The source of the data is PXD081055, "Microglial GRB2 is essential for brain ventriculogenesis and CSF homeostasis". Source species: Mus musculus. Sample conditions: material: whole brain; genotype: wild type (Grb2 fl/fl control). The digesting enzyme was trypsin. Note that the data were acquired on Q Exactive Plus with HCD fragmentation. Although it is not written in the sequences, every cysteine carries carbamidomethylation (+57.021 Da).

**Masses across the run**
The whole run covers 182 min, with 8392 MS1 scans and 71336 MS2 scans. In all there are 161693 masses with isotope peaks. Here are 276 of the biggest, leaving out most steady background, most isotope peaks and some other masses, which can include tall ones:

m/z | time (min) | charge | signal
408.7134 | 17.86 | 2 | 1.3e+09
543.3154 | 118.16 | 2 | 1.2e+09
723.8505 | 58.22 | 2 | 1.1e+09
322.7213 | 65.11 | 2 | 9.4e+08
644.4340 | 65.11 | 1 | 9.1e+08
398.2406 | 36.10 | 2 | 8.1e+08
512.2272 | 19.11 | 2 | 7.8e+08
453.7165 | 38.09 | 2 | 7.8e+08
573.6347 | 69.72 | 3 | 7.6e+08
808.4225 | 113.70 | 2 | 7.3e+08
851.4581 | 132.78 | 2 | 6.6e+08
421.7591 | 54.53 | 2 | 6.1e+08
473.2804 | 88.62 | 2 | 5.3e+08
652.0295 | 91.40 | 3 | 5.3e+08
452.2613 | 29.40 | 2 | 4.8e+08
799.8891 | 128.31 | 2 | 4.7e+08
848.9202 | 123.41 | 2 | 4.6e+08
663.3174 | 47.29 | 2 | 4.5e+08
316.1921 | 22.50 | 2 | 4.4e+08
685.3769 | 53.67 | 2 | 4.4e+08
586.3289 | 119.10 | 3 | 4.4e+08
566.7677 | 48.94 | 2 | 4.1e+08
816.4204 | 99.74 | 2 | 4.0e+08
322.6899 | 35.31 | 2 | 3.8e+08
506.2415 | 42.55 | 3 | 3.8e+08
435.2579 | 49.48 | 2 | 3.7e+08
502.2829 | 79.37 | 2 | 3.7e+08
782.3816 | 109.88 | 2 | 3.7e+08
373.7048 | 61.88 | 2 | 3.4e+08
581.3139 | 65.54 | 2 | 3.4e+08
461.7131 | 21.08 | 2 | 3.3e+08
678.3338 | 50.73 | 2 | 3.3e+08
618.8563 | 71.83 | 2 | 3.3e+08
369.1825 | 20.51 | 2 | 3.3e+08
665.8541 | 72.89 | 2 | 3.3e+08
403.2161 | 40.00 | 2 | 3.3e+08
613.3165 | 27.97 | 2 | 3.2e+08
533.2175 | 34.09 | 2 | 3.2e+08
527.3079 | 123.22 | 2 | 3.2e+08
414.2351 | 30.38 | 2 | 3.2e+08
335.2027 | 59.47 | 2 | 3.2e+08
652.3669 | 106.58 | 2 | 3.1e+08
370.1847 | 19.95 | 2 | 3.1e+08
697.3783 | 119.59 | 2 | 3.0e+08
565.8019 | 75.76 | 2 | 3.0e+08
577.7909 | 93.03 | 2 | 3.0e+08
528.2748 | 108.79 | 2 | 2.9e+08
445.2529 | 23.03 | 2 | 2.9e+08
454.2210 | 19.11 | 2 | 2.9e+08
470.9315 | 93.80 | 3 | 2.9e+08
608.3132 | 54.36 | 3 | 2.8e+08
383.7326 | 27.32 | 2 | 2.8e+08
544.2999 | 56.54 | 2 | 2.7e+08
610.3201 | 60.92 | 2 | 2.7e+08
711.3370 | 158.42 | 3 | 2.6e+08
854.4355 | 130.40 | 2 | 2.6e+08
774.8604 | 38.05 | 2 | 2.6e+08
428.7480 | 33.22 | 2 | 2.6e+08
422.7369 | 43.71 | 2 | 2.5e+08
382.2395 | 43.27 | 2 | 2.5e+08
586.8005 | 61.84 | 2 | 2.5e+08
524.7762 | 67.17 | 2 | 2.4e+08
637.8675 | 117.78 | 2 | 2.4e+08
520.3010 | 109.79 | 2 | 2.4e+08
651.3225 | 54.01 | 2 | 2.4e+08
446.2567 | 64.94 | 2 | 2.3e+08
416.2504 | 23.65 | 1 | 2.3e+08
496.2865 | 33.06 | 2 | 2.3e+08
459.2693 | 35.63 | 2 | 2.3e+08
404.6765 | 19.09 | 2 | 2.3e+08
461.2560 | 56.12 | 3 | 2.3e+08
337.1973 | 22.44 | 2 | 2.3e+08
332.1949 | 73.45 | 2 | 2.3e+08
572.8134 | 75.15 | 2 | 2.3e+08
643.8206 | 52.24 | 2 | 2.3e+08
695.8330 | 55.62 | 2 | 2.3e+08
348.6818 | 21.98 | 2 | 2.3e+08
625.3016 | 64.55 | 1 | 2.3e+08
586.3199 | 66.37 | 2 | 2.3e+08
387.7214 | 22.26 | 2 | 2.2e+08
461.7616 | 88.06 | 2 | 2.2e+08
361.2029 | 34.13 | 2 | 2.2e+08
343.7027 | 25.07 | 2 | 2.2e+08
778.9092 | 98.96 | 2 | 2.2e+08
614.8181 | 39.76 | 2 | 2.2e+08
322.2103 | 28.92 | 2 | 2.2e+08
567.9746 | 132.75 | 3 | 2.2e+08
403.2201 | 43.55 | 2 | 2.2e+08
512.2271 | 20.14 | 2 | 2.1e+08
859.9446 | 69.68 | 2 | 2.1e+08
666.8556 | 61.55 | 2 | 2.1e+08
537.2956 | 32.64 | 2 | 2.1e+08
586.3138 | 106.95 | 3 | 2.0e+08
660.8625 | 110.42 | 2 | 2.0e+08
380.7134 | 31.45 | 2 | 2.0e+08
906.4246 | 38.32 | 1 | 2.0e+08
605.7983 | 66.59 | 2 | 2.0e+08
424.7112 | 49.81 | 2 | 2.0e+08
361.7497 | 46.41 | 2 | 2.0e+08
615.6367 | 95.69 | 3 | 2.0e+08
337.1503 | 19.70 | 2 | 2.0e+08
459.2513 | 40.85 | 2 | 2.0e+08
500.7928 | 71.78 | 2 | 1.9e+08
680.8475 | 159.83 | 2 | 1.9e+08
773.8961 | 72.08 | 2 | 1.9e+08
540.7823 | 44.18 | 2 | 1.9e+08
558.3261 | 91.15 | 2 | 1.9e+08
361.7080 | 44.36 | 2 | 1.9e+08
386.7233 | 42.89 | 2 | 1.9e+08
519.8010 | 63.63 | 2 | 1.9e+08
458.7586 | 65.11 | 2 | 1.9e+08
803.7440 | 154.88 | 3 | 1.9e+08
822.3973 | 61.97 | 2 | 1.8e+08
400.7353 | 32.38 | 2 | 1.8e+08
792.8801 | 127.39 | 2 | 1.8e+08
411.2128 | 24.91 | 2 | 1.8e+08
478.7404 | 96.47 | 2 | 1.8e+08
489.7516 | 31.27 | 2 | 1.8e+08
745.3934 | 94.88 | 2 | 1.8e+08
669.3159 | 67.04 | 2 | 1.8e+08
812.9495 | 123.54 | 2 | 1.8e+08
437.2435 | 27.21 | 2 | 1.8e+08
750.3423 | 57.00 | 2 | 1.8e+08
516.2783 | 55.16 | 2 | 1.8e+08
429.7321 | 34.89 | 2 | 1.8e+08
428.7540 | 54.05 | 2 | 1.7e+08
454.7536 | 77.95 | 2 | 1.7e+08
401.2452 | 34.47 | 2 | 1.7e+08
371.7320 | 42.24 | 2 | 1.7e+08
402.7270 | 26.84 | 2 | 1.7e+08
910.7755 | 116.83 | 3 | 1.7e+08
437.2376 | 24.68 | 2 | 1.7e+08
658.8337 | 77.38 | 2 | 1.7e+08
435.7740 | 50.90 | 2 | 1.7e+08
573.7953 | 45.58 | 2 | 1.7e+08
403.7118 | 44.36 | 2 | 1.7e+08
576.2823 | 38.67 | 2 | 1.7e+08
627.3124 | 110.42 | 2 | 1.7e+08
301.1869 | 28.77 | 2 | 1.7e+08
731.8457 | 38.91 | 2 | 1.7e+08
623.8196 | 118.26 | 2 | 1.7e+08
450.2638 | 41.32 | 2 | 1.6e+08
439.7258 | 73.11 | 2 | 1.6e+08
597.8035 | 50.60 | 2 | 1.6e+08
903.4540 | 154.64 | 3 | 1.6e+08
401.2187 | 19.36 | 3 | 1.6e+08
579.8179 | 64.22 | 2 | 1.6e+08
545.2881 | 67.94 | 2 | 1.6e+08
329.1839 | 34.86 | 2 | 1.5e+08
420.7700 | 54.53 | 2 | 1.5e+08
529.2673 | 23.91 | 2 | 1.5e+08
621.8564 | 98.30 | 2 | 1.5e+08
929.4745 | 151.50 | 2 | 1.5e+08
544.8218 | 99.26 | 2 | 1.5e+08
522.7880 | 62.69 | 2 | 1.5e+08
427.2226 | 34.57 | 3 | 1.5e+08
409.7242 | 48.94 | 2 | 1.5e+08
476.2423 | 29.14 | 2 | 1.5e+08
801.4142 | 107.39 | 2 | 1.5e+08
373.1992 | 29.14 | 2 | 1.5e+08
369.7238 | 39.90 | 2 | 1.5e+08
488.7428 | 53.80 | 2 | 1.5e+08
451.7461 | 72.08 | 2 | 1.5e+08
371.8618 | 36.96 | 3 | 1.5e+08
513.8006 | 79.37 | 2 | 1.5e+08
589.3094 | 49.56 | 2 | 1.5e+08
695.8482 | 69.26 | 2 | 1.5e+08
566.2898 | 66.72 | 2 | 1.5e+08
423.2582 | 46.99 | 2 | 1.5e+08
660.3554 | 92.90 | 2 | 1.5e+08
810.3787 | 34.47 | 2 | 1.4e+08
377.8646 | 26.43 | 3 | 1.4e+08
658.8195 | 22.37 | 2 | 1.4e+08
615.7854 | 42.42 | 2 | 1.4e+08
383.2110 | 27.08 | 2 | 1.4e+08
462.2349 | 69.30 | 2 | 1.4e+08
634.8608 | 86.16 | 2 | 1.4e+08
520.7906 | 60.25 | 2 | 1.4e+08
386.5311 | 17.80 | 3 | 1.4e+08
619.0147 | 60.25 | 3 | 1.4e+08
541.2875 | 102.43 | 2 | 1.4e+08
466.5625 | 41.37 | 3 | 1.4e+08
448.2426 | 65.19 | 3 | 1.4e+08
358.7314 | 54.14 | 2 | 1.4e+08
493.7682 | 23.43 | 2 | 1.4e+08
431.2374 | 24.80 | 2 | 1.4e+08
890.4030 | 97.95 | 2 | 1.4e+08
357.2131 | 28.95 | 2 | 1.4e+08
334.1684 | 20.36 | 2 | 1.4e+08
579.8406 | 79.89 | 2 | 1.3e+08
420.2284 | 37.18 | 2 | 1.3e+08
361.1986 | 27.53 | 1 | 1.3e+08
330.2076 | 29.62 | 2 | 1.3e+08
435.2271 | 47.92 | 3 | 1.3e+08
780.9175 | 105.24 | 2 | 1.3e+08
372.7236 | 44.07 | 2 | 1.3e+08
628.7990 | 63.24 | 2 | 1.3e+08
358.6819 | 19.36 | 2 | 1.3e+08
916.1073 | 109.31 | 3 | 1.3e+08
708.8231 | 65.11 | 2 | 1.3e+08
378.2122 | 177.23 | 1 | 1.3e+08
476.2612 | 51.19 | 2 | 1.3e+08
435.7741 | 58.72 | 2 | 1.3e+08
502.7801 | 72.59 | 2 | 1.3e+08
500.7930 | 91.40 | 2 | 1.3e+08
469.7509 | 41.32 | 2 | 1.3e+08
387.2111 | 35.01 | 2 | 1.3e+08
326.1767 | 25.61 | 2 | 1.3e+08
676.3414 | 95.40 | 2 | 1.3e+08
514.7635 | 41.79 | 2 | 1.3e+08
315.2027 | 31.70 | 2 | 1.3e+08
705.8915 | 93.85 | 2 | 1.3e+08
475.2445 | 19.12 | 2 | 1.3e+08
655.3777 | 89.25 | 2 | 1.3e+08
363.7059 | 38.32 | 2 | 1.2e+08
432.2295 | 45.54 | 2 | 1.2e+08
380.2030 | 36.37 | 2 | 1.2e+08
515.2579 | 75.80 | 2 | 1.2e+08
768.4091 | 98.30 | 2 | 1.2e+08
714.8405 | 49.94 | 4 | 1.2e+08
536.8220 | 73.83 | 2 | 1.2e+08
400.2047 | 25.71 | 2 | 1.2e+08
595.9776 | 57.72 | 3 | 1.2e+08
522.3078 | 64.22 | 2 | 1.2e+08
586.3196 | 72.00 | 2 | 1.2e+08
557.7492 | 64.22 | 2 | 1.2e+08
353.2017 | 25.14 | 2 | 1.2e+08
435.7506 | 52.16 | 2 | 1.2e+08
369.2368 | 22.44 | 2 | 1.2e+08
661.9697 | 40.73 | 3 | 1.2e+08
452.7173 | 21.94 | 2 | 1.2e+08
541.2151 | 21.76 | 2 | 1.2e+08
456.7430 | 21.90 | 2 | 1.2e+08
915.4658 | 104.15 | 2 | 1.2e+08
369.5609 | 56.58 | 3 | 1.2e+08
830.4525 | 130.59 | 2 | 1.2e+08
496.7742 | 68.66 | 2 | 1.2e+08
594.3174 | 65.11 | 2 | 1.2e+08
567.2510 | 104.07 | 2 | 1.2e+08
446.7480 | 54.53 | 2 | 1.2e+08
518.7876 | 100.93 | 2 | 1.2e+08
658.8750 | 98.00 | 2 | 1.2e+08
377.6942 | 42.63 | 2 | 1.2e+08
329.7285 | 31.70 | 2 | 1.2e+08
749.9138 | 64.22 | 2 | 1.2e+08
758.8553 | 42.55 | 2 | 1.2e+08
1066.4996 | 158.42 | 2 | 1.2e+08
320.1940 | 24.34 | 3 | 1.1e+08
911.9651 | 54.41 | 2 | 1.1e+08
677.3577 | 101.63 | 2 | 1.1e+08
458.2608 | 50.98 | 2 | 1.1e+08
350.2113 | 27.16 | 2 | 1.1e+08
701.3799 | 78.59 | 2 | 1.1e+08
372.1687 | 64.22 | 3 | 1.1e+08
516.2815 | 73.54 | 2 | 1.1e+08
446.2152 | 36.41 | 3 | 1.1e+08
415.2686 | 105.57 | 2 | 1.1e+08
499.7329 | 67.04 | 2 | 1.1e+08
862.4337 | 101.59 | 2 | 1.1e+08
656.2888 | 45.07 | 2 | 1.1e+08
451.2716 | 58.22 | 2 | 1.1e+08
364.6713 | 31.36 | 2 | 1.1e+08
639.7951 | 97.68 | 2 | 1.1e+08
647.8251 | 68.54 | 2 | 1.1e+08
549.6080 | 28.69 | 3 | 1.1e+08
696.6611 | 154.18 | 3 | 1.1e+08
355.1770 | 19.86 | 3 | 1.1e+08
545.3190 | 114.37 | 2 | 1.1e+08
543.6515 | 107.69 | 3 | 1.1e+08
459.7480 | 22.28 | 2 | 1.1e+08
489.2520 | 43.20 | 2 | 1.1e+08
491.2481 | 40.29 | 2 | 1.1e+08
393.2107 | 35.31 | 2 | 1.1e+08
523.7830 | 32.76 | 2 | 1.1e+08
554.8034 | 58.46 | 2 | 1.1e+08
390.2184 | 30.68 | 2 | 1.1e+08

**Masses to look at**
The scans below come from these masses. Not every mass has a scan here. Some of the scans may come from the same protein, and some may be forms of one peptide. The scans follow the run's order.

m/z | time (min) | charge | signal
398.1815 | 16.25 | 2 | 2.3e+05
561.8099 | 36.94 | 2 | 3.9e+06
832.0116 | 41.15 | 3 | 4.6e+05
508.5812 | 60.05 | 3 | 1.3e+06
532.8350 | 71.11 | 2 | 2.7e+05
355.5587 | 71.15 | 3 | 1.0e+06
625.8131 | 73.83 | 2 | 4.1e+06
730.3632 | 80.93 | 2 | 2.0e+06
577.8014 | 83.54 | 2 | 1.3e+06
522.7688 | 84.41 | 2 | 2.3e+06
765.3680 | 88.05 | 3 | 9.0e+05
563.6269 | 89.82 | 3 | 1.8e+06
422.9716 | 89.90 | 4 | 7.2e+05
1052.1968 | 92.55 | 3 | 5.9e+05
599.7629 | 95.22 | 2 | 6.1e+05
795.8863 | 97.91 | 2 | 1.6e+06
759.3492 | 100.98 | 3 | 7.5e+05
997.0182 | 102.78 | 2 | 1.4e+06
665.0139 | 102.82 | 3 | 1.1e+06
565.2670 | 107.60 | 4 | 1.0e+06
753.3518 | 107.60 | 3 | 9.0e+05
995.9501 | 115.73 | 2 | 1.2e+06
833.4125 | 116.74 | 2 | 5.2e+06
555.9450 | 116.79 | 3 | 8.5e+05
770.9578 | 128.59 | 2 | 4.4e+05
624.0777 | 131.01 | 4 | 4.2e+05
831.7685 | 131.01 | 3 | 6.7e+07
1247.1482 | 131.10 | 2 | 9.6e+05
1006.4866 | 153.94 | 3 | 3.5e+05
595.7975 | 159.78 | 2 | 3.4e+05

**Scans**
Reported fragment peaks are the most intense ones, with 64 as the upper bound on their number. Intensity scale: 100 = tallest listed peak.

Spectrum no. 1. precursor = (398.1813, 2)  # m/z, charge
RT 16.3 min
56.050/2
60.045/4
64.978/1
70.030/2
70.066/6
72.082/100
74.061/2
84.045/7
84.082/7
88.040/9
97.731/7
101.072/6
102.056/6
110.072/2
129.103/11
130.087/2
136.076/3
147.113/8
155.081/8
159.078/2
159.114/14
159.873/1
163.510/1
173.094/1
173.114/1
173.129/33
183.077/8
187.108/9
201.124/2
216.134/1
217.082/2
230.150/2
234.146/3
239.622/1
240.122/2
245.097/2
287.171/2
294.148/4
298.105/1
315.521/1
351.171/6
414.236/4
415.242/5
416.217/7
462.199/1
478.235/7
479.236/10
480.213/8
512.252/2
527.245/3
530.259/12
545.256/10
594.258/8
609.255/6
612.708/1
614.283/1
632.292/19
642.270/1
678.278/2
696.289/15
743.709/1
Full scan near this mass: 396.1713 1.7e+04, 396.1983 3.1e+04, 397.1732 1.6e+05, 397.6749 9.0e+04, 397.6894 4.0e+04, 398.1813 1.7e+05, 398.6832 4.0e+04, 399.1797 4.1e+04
Peptide: VSEEGM[Oxidation]K [secure, 99%]
Protein: Tyrosine-protein phosphatase non-receptor type 23 (Ptpn23, Q6PB44)
Marked peaks: 60.045 immonium S; 72.082 immonium V; 84.045 immonium E-H2O; 84.082 immonium K-NH3; 102.056 immonium E; 129.103 y_1-H2O; 130.087 y_1-NH3; 147.113 y_1; 159.114 a_2; 187.108 b_2; 217.082 int SE; 230.150 y_2-CH4SO; 287.171 y_3-CH4SO; 294.148 y_2; 351.171 y_3; 416.217 y_4-CH4SO; 462.199 y_4-H2O; 480.213 y_4; 545.256 y_5-CH4SO; 609.255 y_5; 632.292 y_6-CH4SO; 678.278 y_6-H2O; 696.289 y_6

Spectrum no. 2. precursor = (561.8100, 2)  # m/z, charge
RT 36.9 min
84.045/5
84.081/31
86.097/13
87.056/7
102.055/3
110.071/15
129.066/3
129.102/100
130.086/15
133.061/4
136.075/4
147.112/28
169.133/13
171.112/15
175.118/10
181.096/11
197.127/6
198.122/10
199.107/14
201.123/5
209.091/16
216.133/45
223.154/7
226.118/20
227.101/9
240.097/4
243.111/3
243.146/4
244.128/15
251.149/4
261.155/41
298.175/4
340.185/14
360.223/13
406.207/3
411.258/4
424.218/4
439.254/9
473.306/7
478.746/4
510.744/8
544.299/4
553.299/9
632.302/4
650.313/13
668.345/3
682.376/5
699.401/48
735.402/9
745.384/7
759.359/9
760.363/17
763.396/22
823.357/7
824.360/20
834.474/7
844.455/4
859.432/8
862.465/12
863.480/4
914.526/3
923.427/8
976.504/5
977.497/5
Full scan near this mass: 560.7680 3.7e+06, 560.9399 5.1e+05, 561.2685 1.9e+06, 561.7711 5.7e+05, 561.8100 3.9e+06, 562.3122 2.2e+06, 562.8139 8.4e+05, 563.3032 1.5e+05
Peptide: [Gln->pyro-Glu]-QPSKPEIVNK [secure, 99%]
Protein: CD166 antigen (Alcam, Q61490)
Marked peaks: 84.045 a_1; 84.081 immonium K-NH3; 86.097 immonium L/I; 87.056 immonium N; 102.055 immonium E; 129.102 y_1-H2O; 130.086 y_1-NH3; 147.112 y_1; 181.096 a_2; 209.091 b_2; 243.146 y_2-H2O; 244.128 y_2-NH3; 261.155 y_2; 340.185 int PEI; 360.223 y_3; 406.207 b_4-H2O; 424.218 b_4; 439.254 int PEIV; 473.306 y_4; 553.299 p-NH3++; 632.302 b_6-H2O; 650.313 b_6; 682.376 y_6-NH3; 699.401 y_6; 735.402 a_7; 745.384 b_7-H2O; 763.396 b_7; 834.474 a_8; 844.455 b_8-H2O; 862.465 b_8; 914.526 y_8; 976.504 b_9

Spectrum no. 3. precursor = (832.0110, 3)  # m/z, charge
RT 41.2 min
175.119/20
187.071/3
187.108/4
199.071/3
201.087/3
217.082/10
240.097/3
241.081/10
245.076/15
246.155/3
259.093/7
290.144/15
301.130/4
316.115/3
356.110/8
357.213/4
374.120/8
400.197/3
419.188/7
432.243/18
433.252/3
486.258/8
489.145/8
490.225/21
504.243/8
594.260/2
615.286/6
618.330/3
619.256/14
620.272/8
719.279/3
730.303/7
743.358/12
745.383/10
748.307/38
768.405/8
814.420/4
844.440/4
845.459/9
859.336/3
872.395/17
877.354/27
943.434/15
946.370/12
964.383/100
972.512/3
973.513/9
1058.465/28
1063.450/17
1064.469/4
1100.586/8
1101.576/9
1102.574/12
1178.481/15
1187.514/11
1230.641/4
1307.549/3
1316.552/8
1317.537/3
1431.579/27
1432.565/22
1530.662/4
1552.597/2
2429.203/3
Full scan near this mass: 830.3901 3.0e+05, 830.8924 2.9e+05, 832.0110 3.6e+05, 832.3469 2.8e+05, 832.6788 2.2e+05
Peptide: KVEEEQEADEEDVSEEEAEDR [secure, 99%]
Protein: Thioredoxin-related transmembrane protein 1 (Tmx1, Q8VBT0)
Marked peaks: 175.119 y_1; 187.071 int AD; 187.108 int VS; 199.071 int SE-H2O; 201.087 int EA; 217.082 int SE; 241.081 int EE-H2O; 245.076 int DE; 259.093 int EE; 290.144 y_2; 301.130 y_5-H2O++; 316.115 int EAD; 356.110 int DEE-H2O; 357.213 b_3; 374.120 int DEE; 419.188 y_3; 486.258 b_4; 489.145 int DEED; 490.225 y_4; 594.260 b_10++; 615.286 b_5; 619.256 y_5; 730.303 y_6-H2O; 743.358 b_6; 748.307 y_6; 859.336 y_7-H2O; 872.395 b_7; 877.354 y_7; 943.434 b_8; 946.370 y_8-H2O; 964.383 y_8; 1058.465 b_9; 1063.450 y_9; 1178.481 y_10; 1187.514 b_10; 1307.549 y_11; 1316.552 b_11; 1431.579 b_12; 1530.662 b_13

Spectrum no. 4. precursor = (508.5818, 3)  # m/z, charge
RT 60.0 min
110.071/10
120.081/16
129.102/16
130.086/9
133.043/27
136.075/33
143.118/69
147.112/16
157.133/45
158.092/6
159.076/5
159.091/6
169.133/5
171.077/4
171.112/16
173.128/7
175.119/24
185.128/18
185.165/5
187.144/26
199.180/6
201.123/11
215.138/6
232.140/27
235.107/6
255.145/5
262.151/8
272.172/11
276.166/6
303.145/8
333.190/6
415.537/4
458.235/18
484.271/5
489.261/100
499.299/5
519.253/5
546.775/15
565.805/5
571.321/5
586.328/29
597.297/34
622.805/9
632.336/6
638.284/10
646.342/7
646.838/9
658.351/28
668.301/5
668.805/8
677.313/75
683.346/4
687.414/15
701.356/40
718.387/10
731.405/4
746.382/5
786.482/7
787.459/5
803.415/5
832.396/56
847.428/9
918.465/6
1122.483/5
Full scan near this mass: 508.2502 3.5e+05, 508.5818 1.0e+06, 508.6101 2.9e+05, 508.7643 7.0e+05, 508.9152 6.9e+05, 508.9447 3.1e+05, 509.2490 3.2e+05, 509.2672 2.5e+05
Peptide: GLCTDYRPSLEGR [secure, 99%]
Protein: Vacuolar protein sorting-associated protein 11 homolog (Vps11, Q91W86)
Marked peaks: 133.043 immonium C(cam); 136.075 immonium Y; 143.118 a_2; 158.092 y_1-NH3; 171.112 b_2; 173.128 int SL-CO; 175.119 y_1; 201.123 int SL; 232.140 y_2; 303.145 a_3; 489.261 y_8++; 546.775 y_9++; 597.297 y_10++; 638.284 b_11-NH3++; 658.351 y_6; 668.301 y_11-H2O++; 668.805 y_11-NH3++; 677.313 y_11++

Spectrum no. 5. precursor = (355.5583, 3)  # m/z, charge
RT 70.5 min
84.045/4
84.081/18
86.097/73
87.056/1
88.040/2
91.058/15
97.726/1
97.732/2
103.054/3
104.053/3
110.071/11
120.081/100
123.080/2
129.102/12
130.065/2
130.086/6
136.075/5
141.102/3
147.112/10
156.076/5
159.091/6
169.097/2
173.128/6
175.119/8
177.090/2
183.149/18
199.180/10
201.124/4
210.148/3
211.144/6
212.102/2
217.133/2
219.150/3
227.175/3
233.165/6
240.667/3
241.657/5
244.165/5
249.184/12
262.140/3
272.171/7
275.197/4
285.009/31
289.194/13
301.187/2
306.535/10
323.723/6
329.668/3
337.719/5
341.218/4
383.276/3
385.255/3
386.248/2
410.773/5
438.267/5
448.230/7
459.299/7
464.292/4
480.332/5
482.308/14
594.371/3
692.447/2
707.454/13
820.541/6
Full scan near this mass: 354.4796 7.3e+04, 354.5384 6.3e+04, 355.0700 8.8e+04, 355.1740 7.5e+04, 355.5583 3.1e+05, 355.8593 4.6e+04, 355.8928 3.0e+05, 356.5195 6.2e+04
Peptide: FPLLRPPPK [secure, 99%]
Protein: Isoleucine--tRNA ligase, mitochondrial (Iars2, Q8BIJ6)
Marked peaks: 84.081 immonium K-NH3; 86.097 immonium L/I; 120.081 immonium F; 129.102 y_1-H2O; 130.086 y_1-NH3; 147.112 y_1; 183.149 int PL-CO; 199.180 int LL-CO; 211.144 int PL; 217.133 a_2; 227.175 int LL; 244.165 y_2; 306.535 y_8+++; 341.218 y_3; 383.276 int LLR; 410.773 y_7++; 438.267 y_4; 459.299 y_8++; 480.332 int PLLR; 594.371 y_5; 707.454 y_6; 820.541 y_7

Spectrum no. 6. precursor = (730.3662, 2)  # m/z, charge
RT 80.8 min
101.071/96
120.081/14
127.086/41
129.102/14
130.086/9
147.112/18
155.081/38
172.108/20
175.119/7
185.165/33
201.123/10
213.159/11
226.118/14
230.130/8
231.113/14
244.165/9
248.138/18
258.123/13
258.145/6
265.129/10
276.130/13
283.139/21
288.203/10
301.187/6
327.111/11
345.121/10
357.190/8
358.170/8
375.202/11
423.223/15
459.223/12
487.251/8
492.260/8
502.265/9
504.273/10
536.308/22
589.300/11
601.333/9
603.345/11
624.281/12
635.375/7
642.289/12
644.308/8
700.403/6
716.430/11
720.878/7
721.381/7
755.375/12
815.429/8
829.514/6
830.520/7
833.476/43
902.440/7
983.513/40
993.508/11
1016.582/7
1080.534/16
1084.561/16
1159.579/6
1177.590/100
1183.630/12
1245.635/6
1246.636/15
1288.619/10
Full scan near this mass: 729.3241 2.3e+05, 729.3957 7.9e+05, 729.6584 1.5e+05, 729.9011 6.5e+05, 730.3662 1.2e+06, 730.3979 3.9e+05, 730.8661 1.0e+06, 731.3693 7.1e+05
Peptide: GPQPSCPTVLFEK [secure, 99%]
Protein: Microtubule-associated protein 1S (Map1s, Q8C052)
Marked peaks: 101.071 immonium Q; 120.081 immonium F; 127.086 a_2; 129.102 y_1-H2O; 130.086 y_1-NH3; 147.112 y_1; 155.081 b_2; 258.145 y_2-H2O; 265.129 b_3-H2O; 283.139 b_3; 327.111 int PSC-H2O; 345.121 int PSC; 423.223 y_3; 536.308 y_4; 589.300 y_10++; 635.375 y_5; 642.289 int PSCPTV; 833.476 y_7; 993.508 y_8; 1080.534 y_9; 1159.579 y_10-H2O; 1177.590 y_10; 1288.619 y_11-NH3
Another precursor seems to contribute: QFVTPADVVSGNPK, charge 2, m/z 729.88; its peaks: 244.165 y_2; 375.202 b_3; 502.265 y_5; 601.333 y_6; 815.429 y_8; 983.513 y_10; 1084.561 y_11; 1183.630 y_12

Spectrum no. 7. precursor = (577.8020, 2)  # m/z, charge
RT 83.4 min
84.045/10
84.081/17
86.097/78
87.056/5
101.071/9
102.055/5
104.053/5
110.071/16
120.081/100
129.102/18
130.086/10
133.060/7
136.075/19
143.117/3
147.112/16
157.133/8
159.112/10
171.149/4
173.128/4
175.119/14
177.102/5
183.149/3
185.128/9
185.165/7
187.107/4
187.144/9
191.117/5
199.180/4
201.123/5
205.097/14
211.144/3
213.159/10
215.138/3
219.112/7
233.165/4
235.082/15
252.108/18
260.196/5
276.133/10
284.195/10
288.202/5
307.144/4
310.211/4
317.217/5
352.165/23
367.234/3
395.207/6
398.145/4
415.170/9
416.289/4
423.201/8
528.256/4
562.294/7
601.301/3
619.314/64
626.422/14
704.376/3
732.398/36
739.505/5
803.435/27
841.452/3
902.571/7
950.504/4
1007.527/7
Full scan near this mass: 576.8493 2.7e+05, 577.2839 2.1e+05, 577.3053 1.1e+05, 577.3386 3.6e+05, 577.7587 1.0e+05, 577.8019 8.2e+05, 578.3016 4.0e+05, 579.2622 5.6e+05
Peptide: FGFAIGSQTAR [secure, 99%]
Protein: PEST proteolytic signal-containing nuclear protein (Pcnp, Q6P8I4)
Marked peaks: 84.045 immonium Q-NH3; 86.097 immonium L/I; 101.071 immonium Q; 120.081 immonium F; 157.133 int AI-CO; 175.119 y_1; 177.102 a_2; 185.128 int AI; 191.117 int FA-CO; 205.097 b_2; 219.112 int FA; 276.133 int GFA; 352.165 b_3; 395.207 a_4; 423.201 b_4; 562.294 y_5; 601.301 y_6-H2O; 619.314 y_6; 732.398 y_7; 803.435 y_8; 950.504 y_9; 1007.527 y_10

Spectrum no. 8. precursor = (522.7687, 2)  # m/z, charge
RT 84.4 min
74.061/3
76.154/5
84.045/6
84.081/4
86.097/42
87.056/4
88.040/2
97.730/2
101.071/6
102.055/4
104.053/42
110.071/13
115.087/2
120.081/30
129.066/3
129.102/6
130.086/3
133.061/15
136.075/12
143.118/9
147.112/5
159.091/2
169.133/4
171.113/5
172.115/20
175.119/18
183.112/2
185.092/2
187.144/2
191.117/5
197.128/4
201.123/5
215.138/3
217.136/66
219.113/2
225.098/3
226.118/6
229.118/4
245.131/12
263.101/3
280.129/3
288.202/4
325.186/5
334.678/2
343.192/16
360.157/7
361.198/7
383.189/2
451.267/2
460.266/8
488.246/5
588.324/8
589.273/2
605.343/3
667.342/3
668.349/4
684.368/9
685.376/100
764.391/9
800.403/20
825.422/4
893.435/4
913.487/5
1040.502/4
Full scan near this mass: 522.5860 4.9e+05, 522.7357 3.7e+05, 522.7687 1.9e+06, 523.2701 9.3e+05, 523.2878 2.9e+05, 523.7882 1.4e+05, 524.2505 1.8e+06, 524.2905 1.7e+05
Peptide: MLDPQVWR [secure, 99%]
Protein: Sodium-dependent neutral amino acid transporter SLC6A17 (Slc6a17, Q8BJI1)
Marked peaks: 84.045 immonium Q-NH3; 86.097 immonium L/I; 88.040 immonium D; 101.071 immonium Q; 104.053 immonium M; 159.091 immonium W; 175.119 y_1; 201.123 int LD-CO; 217.136 a_2; 226.118 int PQ; 229.118 int LD; 245.131 b_2; 325.186 int PQV; 334.678 y_5-NH3++; 343.192 y_5++; 360.157 b_3; 361.198 y_2; 460.266 y_3; 588.324 y_4; 668.349 y_5-NH3; 685.376 y_5; 800.403 y_6; 913.487 y_7
Another precursor seems to contribute: VAMSHFEPSEYIR, charge 3, m/z 522.59; its peaks: 171.113 b_2; 288.202 y_2; 451.267 y_3; 667.342 y_5; 764.391 y_6; 893.435 y_7; 1040.502 y_8

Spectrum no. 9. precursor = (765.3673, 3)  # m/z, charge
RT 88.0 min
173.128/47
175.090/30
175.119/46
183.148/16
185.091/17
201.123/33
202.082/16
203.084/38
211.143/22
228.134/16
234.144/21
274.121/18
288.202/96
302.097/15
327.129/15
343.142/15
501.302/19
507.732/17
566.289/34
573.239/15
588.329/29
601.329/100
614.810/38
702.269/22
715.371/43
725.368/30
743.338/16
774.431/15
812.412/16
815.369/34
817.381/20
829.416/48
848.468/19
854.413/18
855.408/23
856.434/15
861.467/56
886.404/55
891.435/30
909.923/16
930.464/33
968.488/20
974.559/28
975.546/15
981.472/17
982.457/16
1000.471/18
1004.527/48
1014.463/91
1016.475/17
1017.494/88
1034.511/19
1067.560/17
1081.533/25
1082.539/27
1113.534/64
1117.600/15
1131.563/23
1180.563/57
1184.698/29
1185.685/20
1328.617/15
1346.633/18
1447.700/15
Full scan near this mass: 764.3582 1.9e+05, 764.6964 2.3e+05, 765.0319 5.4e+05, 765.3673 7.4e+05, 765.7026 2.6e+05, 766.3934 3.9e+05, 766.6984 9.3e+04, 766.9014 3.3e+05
Peptide: MAASLNAGETTYN[Deamidated]LEHANDLR isolated at M+2 [uncertain, 50%]; else MAASLNAGETTYNLEHANDLR isolated at M+3 [outside chance, 35%]
Deamidation and a 13C precursor both add about 1 Da.
Protein: Rabenosyn-5 (Rbsn, Q80Y56)
Marked peaks for the first candidate: 175.090 a_2; 175.119 y_1; 203.084 b_2; 274.121 b_3; 288.202 y_2; 343.142 b_4-H2O; 725.368 y_6; 817.381 y_14++; 854.413 y_7; 909.923 y_16++; 1082.539 y_9; 1328.617 y_11-H2O; 1346.633 y_11; 1447.700 y_12

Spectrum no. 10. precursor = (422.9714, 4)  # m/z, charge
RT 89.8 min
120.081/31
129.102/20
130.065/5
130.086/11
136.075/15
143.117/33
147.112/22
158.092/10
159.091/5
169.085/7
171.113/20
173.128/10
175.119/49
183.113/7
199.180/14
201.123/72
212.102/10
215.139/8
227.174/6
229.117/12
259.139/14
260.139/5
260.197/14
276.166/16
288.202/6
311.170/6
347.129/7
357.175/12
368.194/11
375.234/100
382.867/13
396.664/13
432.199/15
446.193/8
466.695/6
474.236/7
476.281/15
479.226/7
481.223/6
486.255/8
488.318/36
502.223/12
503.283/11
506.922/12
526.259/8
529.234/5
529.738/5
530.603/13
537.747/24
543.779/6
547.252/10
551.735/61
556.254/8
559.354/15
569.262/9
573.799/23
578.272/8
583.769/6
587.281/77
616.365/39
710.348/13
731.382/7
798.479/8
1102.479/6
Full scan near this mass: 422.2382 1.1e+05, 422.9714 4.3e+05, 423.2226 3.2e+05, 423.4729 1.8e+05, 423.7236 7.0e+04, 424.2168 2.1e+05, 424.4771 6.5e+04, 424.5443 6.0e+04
Peptide: VAVSADPNVPNVIVTR plus a calcium ion in place of two protons (+37.947 Da), site not determined [probable, 90%]
Protein: Rho GDP-dissociation inhibitor 1 (Arhgdia, Q99PT1)
Marked peaks: 143.117 a_2; 158.092 y_1-NH3; 171.113 b_2; 175.119 y_1; 259.139 y_2-NH3; 276.166 y_2; 311.170 int PNV; 375.234 y_3; 488.318 y_4; 710.348 y_13++; 798.479 y_7; 1102.479 b_11

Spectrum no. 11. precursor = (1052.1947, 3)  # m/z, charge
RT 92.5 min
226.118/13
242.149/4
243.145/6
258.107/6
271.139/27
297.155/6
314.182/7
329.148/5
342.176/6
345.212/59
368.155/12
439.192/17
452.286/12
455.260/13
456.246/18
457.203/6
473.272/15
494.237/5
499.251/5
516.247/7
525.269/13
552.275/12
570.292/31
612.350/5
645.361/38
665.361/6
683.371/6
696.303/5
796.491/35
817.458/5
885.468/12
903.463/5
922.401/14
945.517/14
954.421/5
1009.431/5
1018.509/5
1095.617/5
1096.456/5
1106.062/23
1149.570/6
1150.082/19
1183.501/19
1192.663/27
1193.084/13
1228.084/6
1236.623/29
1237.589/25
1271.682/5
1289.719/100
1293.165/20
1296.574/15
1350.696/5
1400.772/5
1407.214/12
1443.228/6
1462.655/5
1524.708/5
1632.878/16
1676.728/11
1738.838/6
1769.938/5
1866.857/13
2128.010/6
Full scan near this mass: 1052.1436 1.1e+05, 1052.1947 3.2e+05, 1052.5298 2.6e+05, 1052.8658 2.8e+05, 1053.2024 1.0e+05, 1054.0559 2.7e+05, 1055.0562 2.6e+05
Peptide: GAAAADLLSSSPESQHGGTQPPGGGQPLLQPTK [secure, 99%]
Protein: Tyrosine-protein phosphatase non-receptor type 23 (Ptpn23, Q6PB44)
Marked peaks: 226.118 int QP; 242.149 int LQ; 243.145 a_4; 258.107 int AAD; 271.139 b_4; 314.182 a_5; 329.148 int AAAD; 342.176 b_5; 345.212 y_3; 439.192 b_6-H2O; 452.286 int QPLL; 455.260 y_4-H2O; 456.246 y_4-NH3; 457.203 b_6; 473.272 y_4; 494.237 int PPGGGQ; 552.275 b_7-H2O; 570.292 b_7; 645.361 y_13++; 665.361 b_8-H2O; 683.371 b_8; 796.491 y_7; 885.468 y_18++; 1095.617 y_11; 1106.062 y_22++; 1149.570 y_23++; 1192.663 y_12; 1193.084 y_24++; 1228.084 y_25-NH3++; 1236.623 y_25++; 1289.719 y_13; 1293.165 y_26++; 1400.772 y_14-NH3; 1407.214 y_28++; 1632.878 y_17; 1769.938 y_18

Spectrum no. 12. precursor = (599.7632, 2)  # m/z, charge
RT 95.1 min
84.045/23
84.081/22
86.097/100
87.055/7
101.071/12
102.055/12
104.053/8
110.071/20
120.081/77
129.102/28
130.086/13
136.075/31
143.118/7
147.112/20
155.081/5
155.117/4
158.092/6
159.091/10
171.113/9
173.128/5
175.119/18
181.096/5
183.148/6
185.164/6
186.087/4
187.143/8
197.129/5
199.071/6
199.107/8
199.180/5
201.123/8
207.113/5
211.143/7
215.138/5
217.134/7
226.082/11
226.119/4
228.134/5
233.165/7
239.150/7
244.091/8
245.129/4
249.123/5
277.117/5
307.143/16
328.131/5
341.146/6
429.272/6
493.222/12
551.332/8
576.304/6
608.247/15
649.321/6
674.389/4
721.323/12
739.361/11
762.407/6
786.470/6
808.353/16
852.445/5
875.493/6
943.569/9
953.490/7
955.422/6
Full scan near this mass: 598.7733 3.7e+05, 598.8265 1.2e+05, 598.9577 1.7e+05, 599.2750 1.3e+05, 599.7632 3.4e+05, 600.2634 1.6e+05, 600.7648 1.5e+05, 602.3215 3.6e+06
Peptide: ENFSLDWCK [secure, 99%]
Protein: Thymidylate kinase (Dtymk, P97930)
Marked peaks: 84.045 immonium E-H2O; 84.081 immonium K-NH3; 86.097 immonium L/I; 87.055 immonium N; 102.055 a_1; 120.081 immonium F; 129.102 y_1-H2O; 130.086 y_1-NH3; 147.112 y_1; 159.091 immonium W; 173.128 int SL-CO; 201.123 int SL; 226.082 b_2-H2O; 244.091 b_2; 307.143 y_2; 493.222 y_3; 608.247 y_4; 721.323 y_5; 808.353 y_6; 955.422 y_7

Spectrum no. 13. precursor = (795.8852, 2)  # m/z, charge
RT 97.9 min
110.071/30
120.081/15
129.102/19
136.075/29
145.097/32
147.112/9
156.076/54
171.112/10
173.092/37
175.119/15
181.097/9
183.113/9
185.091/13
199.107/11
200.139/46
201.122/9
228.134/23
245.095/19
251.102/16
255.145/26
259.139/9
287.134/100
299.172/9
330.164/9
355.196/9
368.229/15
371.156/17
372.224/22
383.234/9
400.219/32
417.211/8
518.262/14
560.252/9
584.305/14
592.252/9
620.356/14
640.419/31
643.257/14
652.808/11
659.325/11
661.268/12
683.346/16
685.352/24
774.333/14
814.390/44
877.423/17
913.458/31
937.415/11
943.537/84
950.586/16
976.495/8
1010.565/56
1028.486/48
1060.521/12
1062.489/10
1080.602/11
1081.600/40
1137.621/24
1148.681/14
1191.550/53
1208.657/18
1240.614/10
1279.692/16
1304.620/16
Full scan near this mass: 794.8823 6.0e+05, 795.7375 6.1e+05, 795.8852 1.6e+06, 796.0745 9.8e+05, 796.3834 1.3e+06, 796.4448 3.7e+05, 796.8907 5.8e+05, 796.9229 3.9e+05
Peptide: TANLYDVETSELVH [secure, 99%]
Protein: WD repeat-containing protein 37 (Wdr37, Q8CBE3)
Marked peaks: 110.071 immonium H; 136.075 immonium Y; 145.097 a_2; 156.076 y_1; 173.092 b_2; 200.139 int NL-CO; 228.134 int NL; 255.145 y_2; 259.139 a_3; 287.134 b_3; 299.172 int ANL; 330.164 int VET; 368.229 y_3; 372.224 a_4; 400.219 b_4; 584.305 y_5; 685.352 y_6; 814.390 y_7; 913.458 y_8; 1028.486 y_9; 1191.550 y_10

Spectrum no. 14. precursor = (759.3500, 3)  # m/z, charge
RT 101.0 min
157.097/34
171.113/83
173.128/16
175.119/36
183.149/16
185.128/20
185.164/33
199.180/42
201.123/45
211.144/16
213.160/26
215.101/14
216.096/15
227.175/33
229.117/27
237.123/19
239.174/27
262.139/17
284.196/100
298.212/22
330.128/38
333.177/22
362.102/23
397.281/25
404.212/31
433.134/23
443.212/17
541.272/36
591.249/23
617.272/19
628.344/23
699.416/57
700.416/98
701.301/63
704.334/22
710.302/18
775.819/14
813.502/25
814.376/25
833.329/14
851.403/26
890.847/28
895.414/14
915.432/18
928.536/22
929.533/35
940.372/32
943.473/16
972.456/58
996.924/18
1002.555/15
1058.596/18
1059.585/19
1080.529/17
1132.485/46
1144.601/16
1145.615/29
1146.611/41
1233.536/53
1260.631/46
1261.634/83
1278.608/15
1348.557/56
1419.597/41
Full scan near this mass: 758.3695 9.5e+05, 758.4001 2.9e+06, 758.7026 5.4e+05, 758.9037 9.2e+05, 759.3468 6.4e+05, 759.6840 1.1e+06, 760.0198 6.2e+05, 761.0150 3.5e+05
Peptide: VAILVDDMADTCGTICHAADK [secure, 99%]
Protein: Ribose-phosphate pyrophosphokinase 1 (Prps1, Q9D7G0) (or a close relative)
Marked peaks: 171.113 b_2; 185.128 int AI; 185.164 int LV-CO; 199.180 int IL-CO; 213.160 int LV; 215.101 int VD; 227.175 int IL; 262.139 y_2; 284.196 b_3; 298.212 int AIL; 330.128 int VDD; 333.177 y_3; 362.102 int DDM; 397.281 b_4; 404.212 y_4; 443.212 int LVDD; 541.272 y_5; 617.272 y_11++; 701.301 y_6; 710.302 y_13++; 775.819 y_14++; 833.329 y_15++; 890.847 y_16++; 915.432 y_8; 972.456 y_9; 996.924 y_18++; 1132.485 y_10; 1233.536 y_11; 1348.557 y_12; 1419.597 y_13

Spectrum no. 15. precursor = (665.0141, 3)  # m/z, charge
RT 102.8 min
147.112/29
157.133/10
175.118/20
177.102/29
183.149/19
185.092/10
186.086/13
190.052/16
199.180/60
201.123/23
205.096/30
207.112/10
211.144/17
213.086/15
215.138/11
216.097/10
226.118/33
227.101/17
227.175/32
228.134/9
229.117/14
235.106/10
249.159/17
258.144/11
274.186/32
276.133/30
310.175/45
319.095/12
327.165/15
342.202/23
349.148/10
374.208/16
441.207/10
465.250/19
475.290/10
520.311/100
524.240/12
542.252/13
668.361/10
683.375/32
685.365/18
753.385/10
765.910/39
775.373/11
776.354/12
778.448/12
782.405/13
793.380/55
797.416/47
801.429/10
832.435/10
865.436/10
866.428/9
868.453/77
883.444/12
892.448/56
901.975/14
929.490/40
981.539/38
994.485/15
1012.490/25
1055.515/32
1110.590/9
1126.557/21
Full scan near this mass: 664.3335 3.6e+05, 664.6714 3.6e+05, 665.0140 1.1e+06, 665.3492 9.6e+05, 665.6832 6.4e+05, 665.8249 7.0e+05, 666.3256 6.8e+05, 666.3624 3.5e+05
Peptide: LLDPQTNTEIANYPIYK [secure, 99%]
Protein: Rab GTPase-activating protein 1 (Rabgap1, A2AWA9)
Marked peaks: 147.112 y_1; 183.149 int PI-CO; 185.092 int DP-CO; 186.086 int AN; 199.180 a_2; 201.123 int LD-CO; 211.144 int PI; 213.086 int DP; 216.097 int TN; 226.118 int PQ; 227.175 b_2; 229.117 int LD; 310.175 y_2; 327.165 int PQT; 342.202 b_3; 349.148 int ANY; 374.208 int YPI; 441.207 int PQTN; 520.311 y_4; 542.252 int PQTNT; 668.361 b_6; 683.375 y_5; 782.405 b_7; 797.416 y_6; 865.436 b_8-H2O; 866.428 b_8-NH3; 868.453 y_7; 883.444 b_8; 981.539 y_8; 994.485 b_9-H2O; 1012.490 b_9

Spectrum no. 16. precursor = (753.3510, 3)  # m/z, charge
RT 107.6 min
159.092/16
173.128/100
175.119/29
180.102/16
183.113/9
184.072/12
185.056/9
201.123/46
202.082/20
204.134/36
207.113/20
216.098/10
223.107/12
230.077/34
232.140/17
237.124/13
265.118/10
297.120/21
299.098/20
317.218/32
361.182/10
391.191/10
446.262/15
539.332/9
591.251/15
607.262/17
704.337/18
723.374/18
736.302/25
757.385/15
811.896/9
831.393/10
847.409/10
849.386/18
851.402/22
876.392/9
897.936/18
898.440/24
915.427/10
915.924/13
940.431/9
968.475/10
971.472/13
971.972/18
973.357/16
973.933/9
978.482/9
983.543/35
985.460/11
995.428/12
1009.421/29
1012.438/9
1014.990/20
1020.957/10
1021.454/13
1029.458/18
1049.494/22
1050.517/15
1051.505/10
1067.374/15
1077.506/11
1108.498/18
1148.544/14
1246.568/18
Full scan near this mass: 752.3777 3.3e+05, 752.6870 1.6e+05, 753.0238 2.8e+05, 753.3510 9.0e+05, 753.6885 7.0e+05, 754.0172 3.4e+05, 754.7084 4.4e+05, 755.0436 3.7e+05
Peptide: KNNADTLYEVVCLESESER isolated at M+2 [probable, 90%]
Protein: Rab GTPase-activating protein 1 (Rabgap1, A2AWA9)
Marked peaks: 175.119 y_1; 391.191 y_3; 607.262 y_5; 704.337 b_12++; 736.302 y_6; 757.385 b_7; 831.393 y_7-H2O; 849.386 y_7; 1009.421 y_8; 1049.494 b_9; 1108.498 y_9; 1148.544 b_10

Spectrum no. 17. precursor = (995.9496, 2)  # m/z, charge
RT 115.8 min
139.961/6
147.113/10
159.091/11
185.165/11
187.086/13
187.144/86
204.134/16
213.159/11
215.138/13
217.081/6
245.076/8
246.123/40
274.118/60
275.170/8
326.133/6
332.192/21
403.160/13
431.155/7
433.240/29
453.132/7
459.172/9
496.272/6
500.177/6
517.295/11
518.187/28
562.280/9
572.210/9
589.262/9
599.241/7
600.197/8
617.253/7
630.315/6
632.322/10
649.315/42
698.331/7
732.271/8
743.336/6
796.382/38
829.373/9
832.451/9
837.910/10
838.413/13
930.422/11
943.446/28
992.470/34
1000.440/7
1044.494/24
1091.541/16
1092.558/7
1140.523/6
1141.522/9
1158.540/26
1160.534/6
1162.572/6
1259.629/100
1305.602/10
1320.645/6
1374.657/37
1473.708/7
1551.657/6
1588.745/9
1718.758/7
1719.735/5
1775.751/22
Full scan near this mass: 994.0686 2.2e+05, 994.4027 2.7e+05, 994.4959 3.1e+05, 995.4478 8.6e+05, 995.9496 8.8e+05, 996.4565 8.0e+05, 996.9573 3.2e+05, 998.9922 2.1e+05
Peptide: SWEDVDPAVCSLDEQLK [probable, 90%]
Protein: Microtubule-associated protein 1S (Map1s, Q8C052)
Marked peaks: 147.113 y_1; 159.091 immonium W; 217.081 int ED-CO; 245.076 int ED; 246.123 a_2; 274.118 b_2; 403.160 b_3; 431.155 int WED; 459.172 int EDVD; 500.177 b_4-H2O; 517.295 y_4; 518.187 b_4; 589.262 a_5; 599.241 b_5-H2O; 617.253 b_5; 630.315 y_11++; 632.322 y_5; 732.271 b_6; 832.451 y_7; 992.470 y_8; 1091.541 y_9; 1162.572 y_10; 1259.629 y_11; 1374.657 y_12; 1473.708 y_13; 1588.745 y_14

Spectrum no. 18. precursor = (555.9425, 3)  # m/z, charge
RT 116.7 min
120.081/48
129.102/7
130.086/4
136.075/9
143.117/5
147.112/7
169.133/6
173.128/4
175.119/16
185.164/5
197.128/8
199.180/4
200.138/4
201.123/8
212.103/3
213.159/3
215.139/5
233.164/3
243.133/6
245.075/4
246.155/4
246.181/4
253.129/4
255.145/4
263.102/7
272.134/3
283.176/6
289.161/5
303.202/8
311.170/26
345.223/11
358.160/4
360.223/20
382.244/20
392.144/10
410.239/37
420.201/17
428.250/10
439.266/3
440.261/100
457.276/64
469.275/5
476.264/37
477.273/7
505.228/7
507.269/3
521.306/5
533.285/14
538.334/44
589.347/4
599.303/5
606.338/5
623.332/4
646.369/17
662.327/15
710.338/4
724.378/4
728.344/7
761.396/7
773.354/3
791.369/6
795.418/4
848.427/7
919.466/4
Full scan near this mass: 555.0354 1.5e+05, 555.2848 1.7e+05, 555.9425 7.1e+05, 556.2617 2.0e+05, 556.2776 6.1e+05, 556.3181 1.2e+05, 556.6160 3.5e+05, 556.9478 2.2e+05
Peptide: FDEILEASDGIMVAR [secure, 99%]
Protein: Pyruvate kinase PKM (Pkm, P52480)
Marked peaks: 120.081 immonium F; 175.119 y_1; 246.155 y_2; 263.102 b_2; 345.223 y_3; 358.160 int DEI; 392.144 b_3; 476.264 y_4; 505.228 b_4; 589.347 y_5; 646.369 y_6; 761.396 y_7; 848.427 y_8; 919.466 y_9

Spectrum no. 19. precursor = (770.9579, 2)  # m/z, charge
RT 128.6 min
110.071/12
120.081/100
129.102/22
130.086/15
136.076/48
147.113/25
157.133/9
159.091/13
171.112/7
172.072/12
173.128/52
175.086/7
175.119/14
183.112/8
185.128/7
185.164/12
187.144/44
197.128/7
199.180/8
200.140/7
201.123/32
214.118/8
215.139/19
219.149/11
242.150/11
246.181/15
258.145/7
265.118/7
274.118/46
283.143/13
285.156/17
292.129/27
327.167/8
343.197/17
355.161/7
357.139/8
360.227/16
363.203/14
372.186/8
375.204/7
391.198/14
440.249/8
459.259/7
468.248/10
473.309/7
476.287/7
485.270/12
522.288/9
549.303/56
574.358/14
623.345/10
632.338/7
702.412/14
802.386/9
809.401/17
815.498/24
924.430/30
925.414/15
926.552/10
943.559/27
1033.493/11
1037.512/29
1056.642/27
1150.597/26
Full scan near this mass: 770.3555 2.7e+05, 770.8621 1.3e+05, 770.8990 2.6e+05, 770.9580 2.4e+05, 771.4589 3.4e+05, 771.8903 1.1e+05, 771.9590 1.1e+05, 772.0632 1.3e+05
Peptide: SIGNLLQLQTLNVK [secure, 99%]
Protein: E3 ubiquitin-protein ligase LRSAM1 (Lrsam1, Q80ZI6)
Marked peaks: 129.102 y_1-H2O; 130.086 y_1-NH3; 147.113 y_1; 173.128 a_2; 183.112 b_2-H2O; 201.123 b_2; 246.181 y_2; 258.145 b_3; 285.156 int IGN; 343.197 y_3-NH3; 355.161 b_4-NH3; 360.227 y_3; 372.186 b_4; 468.248 b_5-NH3; 473.309 y_4; 485.270 b_5; 574.358 y_5; 702.412 y_6; 815.498 y_7; 943.559 y_8; 1056.642 y_9

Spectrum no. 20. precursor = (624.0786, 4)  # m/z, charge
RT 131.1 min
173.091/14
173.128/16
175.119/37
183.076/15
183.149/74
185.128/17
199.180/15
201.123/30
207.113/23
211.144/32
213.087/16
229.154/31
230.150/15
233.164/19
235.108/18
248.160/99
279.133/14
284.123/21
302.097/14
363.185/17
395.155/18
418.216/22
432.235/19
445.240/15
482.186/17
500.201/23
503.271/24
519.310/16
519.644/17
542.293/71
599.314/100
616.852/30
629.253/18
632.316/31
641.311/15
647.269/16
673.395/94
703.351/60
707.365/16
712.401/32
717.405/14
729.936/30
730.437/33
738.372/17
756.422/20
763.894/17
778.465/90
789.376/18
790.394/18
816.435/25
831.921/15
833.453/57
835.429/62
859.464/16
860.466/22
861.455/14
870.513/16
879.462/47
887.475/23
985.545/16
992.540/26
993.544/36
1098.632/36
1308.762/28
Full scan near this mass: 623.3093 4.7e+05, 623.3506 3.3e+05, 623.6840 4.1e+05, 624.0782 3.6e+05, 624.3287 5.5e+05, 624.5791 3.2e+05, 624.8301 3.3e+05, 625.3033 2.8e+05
Peptide: EATESFASDPILYRPVAVALDTK [probable, 90%]
Protein: Pyruvate kinase PKM (Pkm, P52480)
Marked peaks: 173.091 a_2; 183.076 b_2-H2O; 230.150 y_2-H2O; 248.160 y_2; 284.123 b_3-H2O; 363.185 y_3; 500.201 b_5-H2O; 519.310 y_14+++; 519.644 y_14+++ M+1; 616.852 y_11++; 647.269 b_6-H2O; 673.395 y_12++; 729.936 y_13++; 730.437 y_13++ M+1; 778.465 y_14++

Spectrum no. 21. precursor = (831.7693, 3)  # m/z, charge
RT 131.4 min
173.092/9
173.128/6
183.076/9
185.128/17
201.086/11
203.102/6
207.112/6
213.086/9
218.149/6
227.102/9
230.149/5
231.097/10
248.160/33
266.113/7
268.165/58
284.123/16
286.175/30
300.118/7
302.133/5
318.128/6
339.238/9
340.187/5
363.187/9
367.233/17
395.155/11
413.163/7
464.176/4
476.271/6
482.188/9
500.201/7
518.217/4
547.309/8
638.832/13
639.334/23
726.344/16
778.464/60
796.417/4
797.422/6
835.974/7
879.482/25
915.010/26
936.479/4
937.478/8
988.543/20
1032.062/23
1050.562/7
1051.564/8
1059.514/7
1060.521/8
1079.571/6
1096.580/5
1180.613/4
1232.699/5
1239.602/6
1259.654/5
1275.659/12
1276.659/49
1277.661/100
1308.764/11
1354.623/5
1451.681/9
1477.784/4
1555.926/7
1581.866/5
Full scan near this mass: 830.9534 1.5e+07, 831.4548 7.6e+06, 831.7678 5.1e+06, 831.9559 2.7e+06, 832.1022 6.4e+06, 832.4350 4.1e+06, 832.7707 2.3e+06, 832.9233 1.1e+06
The same neutral mass as scan 20, in a different charge state and at about the same time. Shared peaks include scan 20's y_2, y_3 and y_14++.
Peptide: EATESFASDPILYRPVAVALDTK [secure, 99%]
Protein: Pyruvate kinase PKM (Pkm, P52480)
Marked peaks: 173.092 a_2; 183.076 b_2-H2O; 201.086 b_2; 230.149 y_2-H2O; 248.160 y_2; 268.165 int PVA; 284.123 b_3-H2O; 300.118 int SDP; 302.133 b_3; 318.128 int TES; 363.187 y_3; 367.233 int PVAV; 413.163 b_4-H2O; 476.271 y_4; 500.201 b_5-H2O; 547.309 y_5; 778.464 y_14++; 835.974 y_15++; 879.482 y_16++; 915.010 y_17++; 988.543 y_18++; 1032.062 y_19++; 1096.580 y_20++; 1232.699 y_11; 1555.926 y_14

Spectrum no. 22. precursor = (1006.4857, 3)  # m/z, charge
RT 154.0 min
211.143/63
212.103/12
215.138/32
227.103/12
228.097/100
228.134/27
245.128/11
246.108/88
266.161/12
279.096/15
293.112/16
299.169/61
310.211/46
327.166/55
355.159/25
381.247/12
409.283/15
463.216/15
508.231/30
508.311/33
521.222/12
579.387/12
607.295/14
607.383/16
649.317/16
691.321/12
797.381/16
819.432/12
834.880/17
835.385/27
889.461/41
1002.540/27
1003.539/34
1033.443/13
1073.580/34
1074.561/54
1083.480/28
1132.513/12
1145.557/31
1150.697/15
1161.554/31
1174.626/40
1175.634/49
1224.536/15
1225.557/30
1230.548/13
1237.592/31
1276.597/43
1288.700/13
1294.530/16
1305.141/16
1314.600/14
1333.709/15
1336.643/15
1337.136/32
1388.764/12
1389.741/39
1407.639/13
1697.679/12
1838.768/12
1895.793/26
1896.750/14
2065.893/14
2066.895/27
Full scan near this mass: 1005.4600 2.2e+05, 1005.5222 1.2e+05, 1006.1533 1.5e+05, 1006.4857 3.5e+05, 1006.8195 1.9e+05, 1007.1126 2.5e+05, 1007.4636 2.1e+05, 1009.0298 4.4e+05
Peptide: SGTVPTPLVVGLGAACELAQQEM[Oxidation]EYDHK isolated at M+1 [probable, 90%]
Protein: Cysteine desulfurase (Nfs1, Q9Z1J3)
Marked peaks: 228.097 b_3-H2O; 228.134 int GLG; 246.108 b_3; 266.161 y_2-H2O; 299.169 int GLGA; 310.211 int PLV; 327.166 b_4-H2O; 409.283 int PLVV; 508.311 int PTPLV; 579.387 int PLVVGL; 607.383 int PTPLVV; 1033.443 y_18++; 1132.513 y_20++; 1237.592 y_22++; 1294.530 y_10; 1336.643 y_24++; 1337.136 y_24++ M+1; 1407.639 y_11; 1838.768 y_15; 1895.793 y_16; 2065.893 y_18; 2066.895 y_18 M+1

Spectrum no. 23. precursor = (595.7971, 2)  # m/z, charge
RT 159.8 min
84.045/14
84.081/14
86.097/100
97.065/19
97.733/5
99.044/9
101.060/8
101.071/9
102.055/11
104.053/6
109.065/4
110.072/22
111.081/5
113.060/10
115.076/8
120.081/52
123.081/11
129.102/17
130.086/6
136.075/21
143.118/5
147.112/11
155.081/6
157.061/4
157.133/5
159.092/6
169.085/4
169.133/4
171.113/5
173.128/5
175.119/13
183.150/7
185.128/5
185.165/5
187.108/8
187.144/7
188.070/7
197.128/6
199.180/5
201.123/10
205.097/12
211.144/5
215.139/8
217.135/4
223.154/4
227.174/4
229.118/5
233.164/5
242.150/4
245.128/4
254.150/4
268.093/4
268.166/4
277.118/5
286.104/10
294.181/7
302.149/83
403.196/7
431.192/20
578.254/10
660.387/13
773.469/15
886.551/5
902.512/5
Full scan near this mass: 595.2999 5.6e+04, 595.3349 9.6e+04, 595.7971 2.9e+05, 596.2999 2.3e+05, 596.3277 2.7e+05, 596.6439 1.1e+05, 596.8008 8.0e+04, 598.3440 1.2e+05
Peptide: FPGFEPLTPW [probable, 95%]
Protein: Interleukin enhancer-binding factor 2 (Ilf2, Q9CXY6)
Marked peaks: 84.045 immonium E-H2O; 86.097 immonium L/I; 102.055 immonium E; 120.081 immonium F; 159.092 immonium W; 205.097 y_1; 217.135 a_2; 245.128 b_2; 302.149 b_3; 403.196 y_3; 431.192 int PGFE; 578.254 b_5

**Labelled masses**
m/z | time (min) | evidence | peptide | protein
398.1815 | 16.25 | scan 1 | VSEEGM[Oxidation]K | Ptpn23
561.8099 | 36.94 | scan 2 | [Gln->pyro-Glu]-QPSKPEIVNK | Alcam
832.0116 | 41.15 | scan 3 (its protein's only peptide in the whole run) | KVEEEQEADEEDVSEEEAEDR | Tmx1 (rests on one peptide)
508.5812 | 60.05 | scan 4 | GLCTDYRPSLEGR | Vps11
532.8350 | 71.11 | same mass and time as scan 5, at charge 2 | FPLLRPPPK | Iars2
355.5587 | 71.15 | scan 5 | FPLLRPPPK | Iars2
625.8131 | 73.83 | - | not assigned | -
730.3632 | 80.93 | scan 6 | GPQPSCPTVLFEK | Map1s
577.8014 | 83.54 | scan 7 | FGFAIGSQTAR | Pcnp
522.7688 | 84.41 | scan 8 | MLDPQVWR | Slc6a17
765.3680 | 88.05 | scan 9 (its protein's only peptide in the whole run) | MAASLNAGETTYN[Deamidated]LEHANDLR isolated at M+2 (uncertain) | Rbsn (rests on one peptide)
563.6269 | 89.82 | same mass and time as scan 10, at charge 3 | VAVSADPNVPNVIVTR plus a calcium ion in place of two protons (+37.947 Da), site not determined | Arhgdia
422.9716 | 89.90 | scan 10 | VAVSADPNVPNVIVTR and a calcium ion in place of two protons (+37.947 Da), position not fixed by the fragments | Arhgdia
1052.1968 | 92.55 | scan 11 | GAAAADLLSSSPESQHGGTQPPGGGQPLLQPTK | Ptpn23
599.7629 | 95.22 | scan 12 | ENFSLDWCK | Dtymk
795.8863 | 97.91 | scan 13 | TANLYDVETSELVH | Wdr37
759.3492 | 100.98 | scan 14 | VAILVDDMADTCGTICHAADK | Prps1 (or a close relative)
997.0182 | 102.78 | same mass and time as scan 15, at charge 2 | LLDPQTNTEIANYPIYK | Rabgap1
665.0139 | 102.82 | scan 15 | LLDPQTNTEIANYPIYK | Rabgap1
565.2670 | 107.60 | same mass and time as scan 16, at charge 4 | KNNADTLYEVVCLESESER isolated at M+2 | Rabgap1
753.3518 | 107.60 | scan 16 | KNNADTLYEVVCLESESER isolated at M+2 | Rabgap1
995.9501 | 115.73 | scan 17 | SWEDVDPAVCSLDEQLK | Map1s
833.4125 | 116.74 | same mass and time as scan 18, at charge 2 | FDEILEASDGIMVAR | Pkm
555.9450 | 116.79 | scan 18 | FDEILEASDGIMVAR | Pkm
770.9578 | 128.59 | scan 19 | SIGNLLQLQTLNVK | Lrsam1
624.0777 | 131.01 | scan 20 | EATESFASDPILYRPVAVALDTK | Pkm
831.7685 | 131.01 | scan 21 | EATESFASDPILYRPVAVALDTK | Pkm
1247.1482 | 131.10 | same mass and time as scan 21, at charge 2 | EATESFASDPILYRPVAVALDTK | Pkm
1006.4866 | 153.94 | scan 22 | SGTVPTPLVVGLGAACELAQQEM[Oxidation]EYDHK isolated at M+1 | Nfs1
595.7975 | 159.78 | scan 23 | FPGFEPLTPW | Ilf2

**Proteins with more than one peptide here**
- Scans 1 and 11: 2 peptides of Tyrosine-protein phosphatase non-receptor type 23 (Ptpn23, Q6PB44). These scans cover residues 135-141 and 1169-1201 of its 1692 residues.
- Scans 6 and 17: 2 peptides of Microtubule-associated protein 1S (Map1s, Q8C052). These scans cover residues 45-61 and 368-380 of its 973 residues.
- Scans 15 and 16: 2 peptides of Rab GTPase-activating protein 1 (Rabgap1, A2AWA9). These scans cover residues 193-209 and 460-478 of its 1064 residues.
- Scans 18, 20 and 21: 2 peptides of Pyruvate kinase PKM (Pkm, P52480). These scans cover residues 93-115 and 280-294 of its 531 residues.